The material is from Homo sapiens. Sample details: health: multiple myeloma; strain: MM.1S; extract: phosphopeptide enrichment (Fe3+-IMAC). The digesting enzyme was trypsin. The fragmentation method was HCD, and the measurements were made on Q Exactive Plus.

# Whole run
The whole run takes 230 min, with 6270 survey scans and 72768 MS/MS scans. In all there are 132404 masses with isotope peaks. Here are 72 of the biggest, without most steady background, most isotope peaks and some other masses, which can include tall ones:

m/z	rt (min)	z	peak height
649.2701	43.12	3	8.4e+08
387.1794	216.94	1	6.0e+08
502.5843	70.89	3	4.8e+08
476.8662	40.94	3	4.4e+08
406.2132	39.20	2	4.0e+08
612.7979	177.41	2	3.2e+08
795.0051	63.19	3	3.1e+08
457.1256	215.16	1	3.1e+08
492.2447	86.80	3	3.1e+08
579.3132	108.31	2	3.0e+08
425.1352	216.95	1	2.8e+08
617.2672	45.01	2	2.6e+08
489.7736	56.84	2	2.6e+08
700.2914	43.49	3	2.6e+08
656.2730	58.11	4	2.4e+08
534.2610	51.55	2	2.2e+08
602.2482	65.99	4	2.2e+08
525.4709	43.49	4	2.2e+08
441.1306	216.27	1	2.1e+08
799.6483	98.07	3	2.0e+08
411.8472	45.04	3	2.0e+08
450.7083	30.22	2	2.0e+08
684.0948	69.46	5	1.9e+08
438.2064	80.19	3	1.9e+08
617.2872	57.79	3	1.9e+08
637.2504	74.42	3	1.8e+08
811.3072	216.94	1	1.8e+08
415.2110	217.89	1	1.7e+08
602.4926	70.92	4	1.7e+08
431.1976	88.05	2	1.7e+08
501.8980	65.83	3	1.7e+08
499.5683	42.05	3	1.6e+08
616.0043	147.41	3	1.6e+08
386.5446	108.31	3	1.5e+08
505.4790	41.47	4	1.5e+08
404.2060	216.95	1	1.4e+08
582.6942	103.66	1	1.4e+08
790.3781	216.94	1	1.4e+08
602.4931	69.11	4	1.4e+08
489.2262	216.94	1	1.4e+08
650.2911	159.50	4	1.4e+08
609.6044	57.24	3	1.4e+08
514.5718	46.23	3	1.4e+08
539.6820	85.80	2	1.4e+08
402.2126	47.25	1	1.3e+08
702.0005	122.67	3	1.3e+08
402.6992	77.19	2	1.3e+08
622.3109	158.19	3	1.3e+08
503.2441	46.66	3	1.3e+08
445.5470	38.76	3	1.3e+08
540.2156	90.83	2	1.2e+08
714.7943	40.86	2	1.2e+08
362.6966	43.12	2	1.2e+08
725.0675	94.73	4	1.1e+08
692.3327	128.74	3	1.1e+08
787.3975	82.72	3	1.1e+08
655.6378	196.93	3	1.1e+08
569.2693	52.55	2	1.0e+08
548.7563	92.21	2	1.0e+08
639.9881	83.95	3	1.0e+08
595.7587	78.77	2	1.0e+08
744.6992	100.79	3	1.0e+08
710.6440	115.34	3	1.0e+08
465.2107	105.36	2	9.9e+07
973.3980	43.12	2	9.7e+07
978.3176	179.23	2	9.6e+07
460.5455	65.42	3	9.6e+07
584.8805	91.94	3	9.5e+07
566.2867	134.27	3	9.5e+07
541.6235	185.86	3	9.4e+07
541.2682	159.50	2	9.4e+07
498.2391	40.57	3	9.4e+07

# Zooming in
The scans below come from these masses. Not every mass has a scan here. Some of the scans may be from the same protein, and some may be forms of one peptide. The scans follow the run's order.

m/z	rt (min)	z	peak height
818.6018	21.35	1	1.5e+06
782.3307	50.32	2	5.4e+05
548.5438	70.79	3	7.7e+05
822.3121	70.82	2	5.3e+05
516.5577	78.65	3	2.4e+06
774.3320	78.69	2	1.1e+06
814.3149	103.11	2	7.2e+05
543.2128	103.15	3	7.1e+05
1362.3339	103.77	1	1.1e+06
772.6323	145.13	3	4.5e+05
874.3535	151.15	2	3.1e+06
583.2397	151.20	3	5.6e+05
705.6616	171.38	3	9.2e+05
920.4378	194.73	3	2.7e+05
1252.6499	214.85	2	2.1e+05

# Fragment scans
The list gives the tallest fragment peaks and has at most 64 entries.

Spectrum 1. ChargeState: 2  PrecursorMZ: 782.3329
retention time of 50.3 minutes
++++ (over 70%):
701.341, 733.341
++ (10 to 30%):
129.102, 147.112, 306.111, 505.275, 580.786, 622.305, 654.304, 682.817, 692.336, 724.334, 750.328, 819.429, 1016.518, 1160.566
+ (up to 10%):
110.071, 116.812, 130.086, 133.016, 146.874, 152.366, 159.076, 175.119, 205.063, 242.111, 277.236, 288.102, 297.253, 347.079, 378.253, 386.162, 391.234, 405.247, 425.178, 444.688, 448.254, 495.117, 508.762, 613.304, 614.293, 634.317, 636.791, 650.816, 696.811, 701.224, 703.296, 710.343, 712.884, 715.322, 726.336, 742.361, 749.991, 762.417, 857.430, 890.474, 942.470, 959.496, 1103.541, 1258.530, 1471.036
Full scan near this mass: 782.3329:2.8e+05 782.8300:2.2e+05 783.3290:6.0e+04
Plausible peptides:
1. TGM(ox)GSGS(ph)AGKEGGPFK (confidence 95%)
Fragment assignments: 733.341 [precursor-H3PO4^2+] | 1160.566 [y13-H3PO4] | 750.328 [precursor-CH4SO^2+] | 129.102 [y1-H2O] | 1016.518 [y11-H3PO4] | 654.304 [y14-H3PO4^2+] | 682.817 [y15-H3PO4^2+] | 505.275 [y5] | 819.429 [y8] | 147.112 [y1] | 580.786 [y13-H3PO4^2+] | 306.111 [b3] | 159.076 [b2] | 890.474 [y9] | 1103.541 [y12-H3PO4] | 634.317 [y6] | 391.234 [y3] | 448.254 [y4] | 288.102 [b3-H2O] | 1258.530 [y13] | 205.063 [GM(ox) internal] | 959.496 [y10-H3PO4] | 130.086 [y1-NH3] | 703.296 [y14^2+] | 508.762 [y11-H3PO4^2+] | 762.417 [y7] | 242.111 [b3-CH4SO]

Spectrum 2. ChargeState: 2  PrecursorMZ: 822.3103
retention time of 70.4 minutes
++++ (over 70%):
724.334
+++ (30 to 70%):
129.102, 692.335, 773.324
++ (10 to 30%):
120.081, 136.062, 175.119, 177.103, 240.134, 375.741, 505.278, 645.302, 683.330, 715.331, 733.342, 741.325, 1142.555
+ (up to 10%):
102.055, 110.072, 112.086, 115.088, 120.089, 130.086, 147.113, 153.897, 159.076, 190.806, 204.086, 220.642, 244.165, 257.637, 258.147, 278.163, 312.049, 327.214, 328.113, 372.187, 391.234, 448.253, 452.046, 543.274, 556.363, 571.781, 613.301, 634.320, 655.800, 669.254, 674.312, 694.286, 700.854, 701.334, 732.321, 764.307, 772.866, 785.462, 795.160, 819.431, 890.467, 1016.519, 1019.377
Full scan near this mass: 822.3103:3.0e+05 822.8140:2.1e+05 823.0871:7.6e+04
Relative to scan 1, the neutral mass is about 79.95 Da heavier. Shared peaks include scan 1's b2, y1, y3, y4, y5, y6, y8 and y9.
Plausible peptides:
1. TGM(ox)GS(ph)GS(ph)AGKEGGPFK (confidence 90%)
2. T(ph)GM(ox)GSGS(ph)AGKEGGPFK (confidence 5%)
Fragment assignments for the leading candidate: 129.102 [y1-H2O] | 773.324 [precursor-H3PO4^2+] | 505.278 [y5] | 120.081 [Imm-F] | 890.467 [y9] | 819.431 [y8] | 634.320 [y6] | 391.234 [y3] | 147.113 [y1] | 1016.519 [y11-H3PO4] | 130.086 [y1-NH3] | 694.286 [y14-H3PO4^2+] | 102.055 [Imm-E] | 448.253 [y4] | 159.076 [b2]

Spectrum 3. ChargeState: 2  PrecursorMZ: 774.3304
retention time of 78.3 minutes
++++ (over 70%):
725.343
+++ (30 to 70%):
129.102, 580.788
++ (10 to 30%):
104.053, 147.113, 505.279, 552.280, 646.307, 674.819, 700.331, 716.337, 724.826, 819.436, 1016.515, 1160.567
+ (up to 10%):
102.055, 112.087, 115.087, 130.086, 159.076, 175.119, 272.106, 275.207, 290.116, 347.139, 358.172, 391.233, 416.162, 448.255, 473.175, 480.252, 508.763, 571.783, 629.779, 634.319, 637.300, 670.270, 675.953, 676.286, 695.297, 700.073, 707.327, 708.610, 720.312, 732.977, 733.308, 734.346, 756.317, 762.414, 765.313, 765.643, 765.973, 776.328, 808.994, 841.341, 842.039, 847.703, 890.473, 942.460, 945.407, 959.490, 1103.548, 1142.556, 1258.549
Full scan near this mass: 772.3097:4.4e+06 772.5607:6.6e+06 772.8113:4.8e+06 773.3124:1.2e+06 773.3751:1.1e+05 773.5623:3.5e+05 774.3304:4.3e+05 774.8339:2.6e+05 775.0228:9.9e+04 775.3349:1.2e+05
Against scan 1, the neutral mass is about 16.00 Da lighter. The peaks in common include that scan's y3, y4, y5, y6, y7, y8, y9 and y13. Shifted by that mass, divided by the ion's charge: that scan's y14^2+ to 695.297.
Plausible peptides:
1. TGMGSGS(ph)AGKEGGPFK (confidence 98%)
Fragment assignments: 725.343 [precursor-H3PO4^2+] | 580.788 [y13-H3PO4^2+] | 129.102 [y1-H2O] | 104.053 [Imm-M] | 646.307 [y14-H3PO4^2+] | 1160.567 [y13-H3PO4] | 1016.515 [y11-H3PO4] | 147.113 [y1] | 674.819 [y15-H3PO4^2+] | 819.436 [y8] | 505.279 [y5] | 552.280 [y12-H3PO4^2+] | 1103.548 [y12-H3PO4] | 890.473 [y9] | 634.319 [y6] | 130.086 [y1-NH3] | 159.076 [b2] | 508.763 [y11-H3PO4^2+] | 629.779 [y13^2+] | 391.233 [y3] | 695.297 [y14^2+] | 102.055 [Imm-E] | 480.252 [y10-H3PO4^2+] | 290.116 [b3] | 959.490 [y10-H3PO4] | 272.106 [b3-H2O] | 448.255 [y4] | 347.139 [b4] | 416.162 [b5-H2O] | 762.414 [y7] | 945.407 [b11-H3PO4] | 1258.549 [y13]

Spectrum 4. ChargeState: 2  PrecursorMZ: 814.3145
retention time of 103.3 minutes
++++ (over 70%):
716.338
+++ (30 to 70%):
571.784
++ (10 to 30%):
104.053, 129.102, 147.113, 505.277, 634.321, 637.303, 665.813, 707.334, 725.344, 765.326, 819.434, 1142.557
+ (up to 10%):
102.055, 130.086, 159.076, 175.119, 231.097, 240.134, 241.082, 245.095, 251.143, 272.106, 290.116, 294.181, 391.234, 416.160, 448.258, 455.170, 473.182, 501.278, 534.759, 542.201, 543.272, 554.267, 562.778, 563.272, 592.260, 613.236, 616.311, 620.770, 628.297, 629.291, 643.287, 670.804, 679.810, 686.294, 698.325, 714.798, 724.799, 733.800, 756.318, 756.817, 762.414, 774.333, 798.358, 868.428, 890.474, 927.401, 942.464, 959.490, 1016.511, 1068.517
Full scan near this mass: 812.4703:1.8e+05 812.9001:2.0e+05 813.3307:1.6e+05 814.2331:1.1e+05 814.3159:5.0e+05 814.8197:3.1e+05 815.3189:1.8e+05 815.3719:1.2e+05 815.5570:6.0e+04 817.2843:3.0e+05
Against scan 3, the neutral mass is about 79.97 Da heavier. Shared peaks include that scan's y1, y3, y4, y5, y6, y7, y8 and y9.
Plausible peptides:
1. TGMGS(ph)GS(ph)AGKEGGPFK (confidence 99%)
Fragment assignments: 129.102 [y1-H2O] | 765.326 [precursor-H3PO4^2+] | 104.053 [Imm-M] | 505.277 [y5] | 819.434 [y8] | 147.113 [y1] | 634.321 [y6] | 159.076 [b2] | 620.770 [y13-H3PO4^2+] | 1016.511 [y11-H3PO4] | 890.474 [y9] | 130.086 [y1-NH3] | 391.234 [y3] | 102.055 [Imm-E] | 448.258 [y4] | 686.294 [y14-H3PO4^2+] | 714.798 [y15-H3PO4^2+] | 290.116 [b3] | 616.311 [y6-H2O] | 592.260 [y12-H3PO4^2+] | 959.490 [y10-H3PO4] | 473.182 [b6-H3PO4] | 762.414 [y7] | 272.106 [b3-H2O] | 294.181 [y2] | 416.160 [b5-H3PO4]

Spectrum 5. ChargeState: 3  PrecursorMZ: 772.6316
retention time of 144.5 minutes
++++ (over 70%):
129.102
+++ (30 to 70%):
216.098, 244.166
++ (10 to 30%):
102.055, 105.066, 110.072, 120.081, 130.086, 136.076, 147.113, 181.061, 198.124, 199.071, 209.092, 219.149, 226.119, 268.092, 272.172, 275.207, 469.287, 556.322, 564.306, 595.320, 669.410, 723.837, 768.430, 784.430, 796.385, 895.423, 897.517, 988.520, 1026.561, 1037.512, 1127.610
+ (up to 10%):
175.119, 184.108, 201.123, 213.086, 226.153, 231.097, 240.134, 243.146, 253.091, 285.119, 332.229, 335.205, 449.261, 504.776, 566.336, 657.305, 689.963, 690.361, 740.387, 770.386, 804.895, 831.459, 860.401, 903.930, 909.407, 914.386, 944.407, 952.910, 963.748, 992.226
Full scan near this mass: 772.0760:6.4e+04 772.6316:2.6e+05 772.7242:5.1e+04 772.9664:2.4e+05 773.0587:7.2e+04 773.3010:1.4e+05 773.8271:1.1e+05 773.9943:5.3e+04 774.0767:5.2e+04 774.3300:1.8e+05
Plausible peptides:
1. SQS(ph)ES(ph)S(ph)DEVTELDLSHGKK (confidence 98%)
Fragment assignments: 129.102 [y1-H2O] | 216.098 [b2] | 784.430 [y7] | 147.113 [y1] | 1127.610 [y10] | 199.071 [b2-NH3] | 897.517 [y8] | 102.055 [Imm-E] | 130.086 [y1-NH3] | 1026.561 [y9] | 556.322 [y5] | 275.207 [y2] | 469.287 [y4] | 564.306 [y10^2+] | 110.072 [Imm-H] | 669.410 [y6] | 449.261 [y8^2+] | 285.119 [b3-H3PO4] | 335.205 [y6^2+] | 992.226 [b8-H3PO4] | 770.386 [y14-H3PO4^2+] | 332.229 [y3] | 504.776 [y9-H2O^2+]

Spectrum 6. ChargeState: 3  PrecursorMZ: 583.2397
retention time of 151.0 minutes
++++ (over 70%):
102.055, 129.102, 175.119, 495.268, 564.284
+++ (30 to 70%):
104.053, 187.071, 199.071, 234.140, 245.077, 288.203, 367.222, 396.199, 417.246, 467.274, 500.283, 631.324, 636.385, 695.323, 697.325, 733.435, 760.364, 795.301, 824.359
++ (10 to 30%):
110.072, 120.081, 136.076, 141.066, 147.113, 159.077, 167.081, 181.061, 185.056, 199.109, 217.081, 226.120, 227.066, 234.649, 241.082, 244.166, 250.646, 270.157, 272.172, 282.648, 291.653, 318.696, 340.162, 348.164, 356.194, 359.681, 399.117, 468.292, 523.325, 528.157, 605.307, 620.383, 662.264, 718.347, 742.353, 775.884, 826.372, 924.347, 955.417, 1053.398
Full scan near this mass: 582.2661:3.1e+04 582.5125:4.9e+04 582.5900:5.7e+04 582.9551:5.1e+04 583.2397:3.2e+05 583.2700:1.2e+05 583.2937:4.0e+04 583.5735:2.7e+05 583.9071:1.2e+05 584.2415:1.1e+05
Plausible peptides:
1. (ac)-ARGS(ph)VSDEEMM(ox)ELR (confidence 95%)
Fragment assignments: 495.268 [b5-H3PO4] | 175.119 [y1] | 564.284 [y4] | 102.055 [Imm-E] | 697.325 [b7-H3PO4] | 631.324 [y5-CH4SO] | 695.323 [y5] | 288.203 [y2] | 500.283 [y4-CH4SO] | 417.246 [y3] | 396.199 [b4-H3PO4] | 760.364 [y6-CH4SO] | 795.301 [b7] | 245.077 [DE internal] | 104.053 [Imm-M] | 824.359 [y6] | 227.066 [DE-H2O internal] | 924.347 [b8] | 291.653 [b6-H3PO4^2+] | 826.372 [b8-H3PO4] | 348.164 [y5^2+] | 662.264 [b6-H2O] | 217.081 [DE-CO internal] | 1053.398 [b9] | 270.157 [b2] | 955.417 [b9-H3PO4] | 282.648 [y4^2+] | 250.646 [y4-CH4SO^2+]

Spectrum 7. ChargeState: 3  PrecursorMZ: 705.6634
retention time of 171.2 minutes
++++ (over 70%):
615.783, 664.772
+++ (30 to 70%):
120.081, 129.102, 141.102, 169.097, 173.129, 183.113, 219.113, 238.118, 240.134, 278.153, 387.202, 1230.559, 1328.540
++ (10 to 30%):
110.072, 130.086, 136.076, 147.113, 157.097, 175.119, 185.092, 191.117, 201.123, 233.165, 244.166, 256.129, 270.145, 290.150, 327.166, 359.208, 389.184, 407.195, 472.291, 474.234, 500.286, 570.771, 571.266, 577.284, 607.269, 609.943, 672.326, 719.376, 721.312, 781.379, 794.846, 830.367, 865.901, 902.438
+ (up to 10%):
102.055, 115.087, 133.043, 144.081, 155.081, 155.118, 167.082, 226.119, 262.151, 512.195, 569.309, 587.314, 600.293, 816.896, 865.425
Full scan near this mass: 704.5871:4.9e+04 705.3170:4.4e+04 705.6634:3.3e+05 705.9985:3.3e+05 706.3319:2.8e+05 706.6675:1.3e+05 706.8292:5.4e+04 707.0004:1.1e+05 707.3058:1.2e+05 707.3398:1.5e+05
Plausible peptides:
1. LSSPAAFLPAC(cam)NS(ph)PSKEMK (confidence 98%)
Fragment assignments: 615.783 [y11-H3PO4^2+] | 664.772 [y11^2+] | 238.118 [SPA-H2O internal] | 240.134 [PAA internal] | 169.097 [PA internal] | 1230.559 [y11-H3PO4] | 183.113 [b2-H2O] | 129.102 [y1-H2O] | 120.081 [Imm-F] | 1328.540 [y11] | 387.202 [PAAF internal] | 141.102 [PA-CO internal] | 278.153 [y2] | 173.129 [a2] | 219.113 [AF internal] | 719.376 [y6] | 147.113 [y1] | 270.145 [b3-H2O] | 201.123 [b2] | 256.129 [SPA internal] | 157.097 [SP-CO internal] | 500.286 [PAAFL internal] | 185.092 [SP internal] | 290.150 [AAF internal] | 672.326 [y12-H3PO4^2+] | 721.312 [y12^2+] | 130.086 [y1-NH3] | 327.166 [SPAA internal] | 781.379 [y14-H3PO4^2+] | 609.943 [y16^3+] | 407.195 [y3] | 830.367 [y14^2+] | 191.117 [AF-CO internal] | 902.438 [y8-H3PO4] | 794.846 [y13^2+] | 389.184 [y3-H2O] | 133.043 [Imm-C(cam)] | 102.055 [Imm-E] | 167.082 [SP-H2O internal] | 865.425 [y16-H3PO4^2+] | 816.896 [y15-H3PO4^2+]

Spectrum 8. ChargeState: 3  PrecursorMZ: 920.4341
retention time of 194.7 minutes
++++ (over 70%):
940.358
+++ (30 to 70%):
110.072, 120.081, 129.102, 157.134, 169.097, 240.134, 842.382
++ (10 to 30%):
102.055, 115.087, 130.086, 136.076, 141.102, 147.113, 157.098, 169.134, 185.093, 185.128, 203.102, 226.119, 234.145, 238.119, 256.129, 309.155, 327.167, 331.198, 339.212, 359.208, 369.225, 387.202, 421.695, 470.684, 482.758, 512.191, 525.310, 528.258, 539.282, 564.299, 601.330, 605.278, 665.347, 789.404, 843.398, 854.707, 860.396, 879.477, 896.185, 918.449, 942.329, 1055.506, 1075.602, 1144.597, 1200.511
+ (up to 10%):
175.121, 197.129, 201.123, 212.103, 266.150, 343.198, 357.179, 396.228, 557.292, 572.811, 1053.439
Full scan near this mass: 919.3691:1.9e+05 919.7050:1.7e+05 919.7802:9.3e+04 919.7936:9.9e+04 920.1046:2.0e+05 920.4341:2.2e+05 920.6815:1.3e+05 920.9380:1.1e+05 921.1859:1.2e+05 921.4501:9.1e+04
Plausible peptides:
1. AIGTAC(cam)TLDKLSSPAAFLPAC(cam)NS(ph)PSK picked at isotope +2 (confidence 90%)
Fragment assignments: 940.358 [y8] | 842.382 [y8-H3PO4] | 157.134 [a2] | 129.102 [y1-H2O] | 120.081 [Imm-F] | 240.134 [PAA internal] | 470.684 [y8^2+] | 185.128 [b2] | 130.086 [y1-NH3] | 234.145 [y2] | 147.113 [y1] | 256.129 [SPA internal] | 1144.597 [b11] | 327.167 [SPAA internal] | 421.695 [y8-H3PO4^2+] | 387.202 [PAAF internal] | 238.119 [SPA-H2O internal] | 331.198 [y3] | 1200.511 [y10] | 157.098 [y3-H2O^2+] | 343.198 [b4] | 1053.439 [y9] | 396.228 [b5-H2O] | 572.811 [b11^2+]

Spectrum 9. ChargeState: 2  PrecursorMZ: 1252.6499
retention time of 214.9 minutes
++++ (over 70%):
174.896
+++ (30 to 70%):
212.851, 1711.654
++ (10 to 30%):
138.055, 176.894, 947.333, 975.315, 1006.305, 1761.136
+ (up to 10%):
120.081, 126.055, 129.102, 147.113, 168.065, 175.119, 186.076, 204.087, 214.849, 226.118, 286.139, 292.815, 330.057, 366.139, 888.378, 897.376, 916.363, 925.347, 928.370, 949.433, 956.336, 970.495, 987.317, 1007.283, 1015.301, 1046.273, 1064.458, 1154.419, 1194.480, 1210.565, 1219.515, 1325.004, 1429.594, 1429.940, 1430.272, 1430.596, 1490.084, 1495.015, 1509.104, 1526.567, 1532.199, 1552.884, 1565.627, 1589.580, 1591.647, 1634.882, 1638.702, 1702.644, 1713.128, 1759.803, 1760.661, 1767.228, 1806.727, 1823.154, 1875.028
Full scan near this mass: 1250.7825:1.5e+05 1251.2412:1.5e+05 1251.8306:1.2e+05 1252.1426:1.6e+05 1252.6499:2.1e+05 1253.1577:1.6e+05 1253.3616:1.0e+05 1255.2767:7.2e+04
Plausible peptides: no peptide assigned

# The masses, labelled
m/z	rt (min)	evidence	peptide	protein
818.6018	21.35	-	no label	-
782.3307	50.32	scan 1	TGM(ox)GSGS(ph)AGKEGGPFK	C2CD5
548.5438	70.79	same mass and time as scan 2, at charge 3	TGM(ox)GS(ph)GS(ph)AGKEGGPFK (site uncertain)	C2CD5
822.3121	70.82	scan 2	TGM(ox)GS(ph)GS(ph)AGKEGGPFK (site uncertain)	C2CD5
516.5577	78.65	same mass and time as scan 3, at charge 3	TGMGSGS(ph)AGKEGGPFK	C2CD5
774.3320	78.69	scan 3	TGMGSGS(ph)AGKEGGPFK	C2CD5
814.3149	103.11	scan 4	TGMGS(ph)GS(ph)AGKEGGPFK	C2CD5
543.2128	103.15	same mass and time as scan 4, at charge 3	TGMGS(ph)GS(ph)AGKEGGPFK	C2CD5
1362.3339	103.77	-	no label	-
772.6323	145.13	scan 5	SQS(ph)ES(ph)S(ph)DEVTELDLSHGKK	C2CD5
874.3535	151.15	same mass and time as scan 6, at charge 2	(ac)-ARGS(ph)VSDEEMM(ox)ELR	LCP1
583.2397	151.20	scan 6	(ac)-ARGS(ph)VSDEEMM(ox)ELR	LCP1
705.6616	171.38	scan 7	LSSPAAFLPAC(cam)NS(ph)PSKEMK	C2CD5
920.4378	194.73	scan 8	AIGTAC(cam)TLDKLSSPAAFLPAC(cam)NS(ph)PSK picked at isotope +2	C2CD5
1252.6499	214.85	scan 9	no label	-

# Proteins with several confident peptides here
- Scans 1, 2, 3, 4, 5, 7 and 8: 4 peptides of C2 domain-containing protein 5 (C2CD5, Q86YS7). These scans cover residues 238-266, 317-332 and 657-675 of its 1000 residues.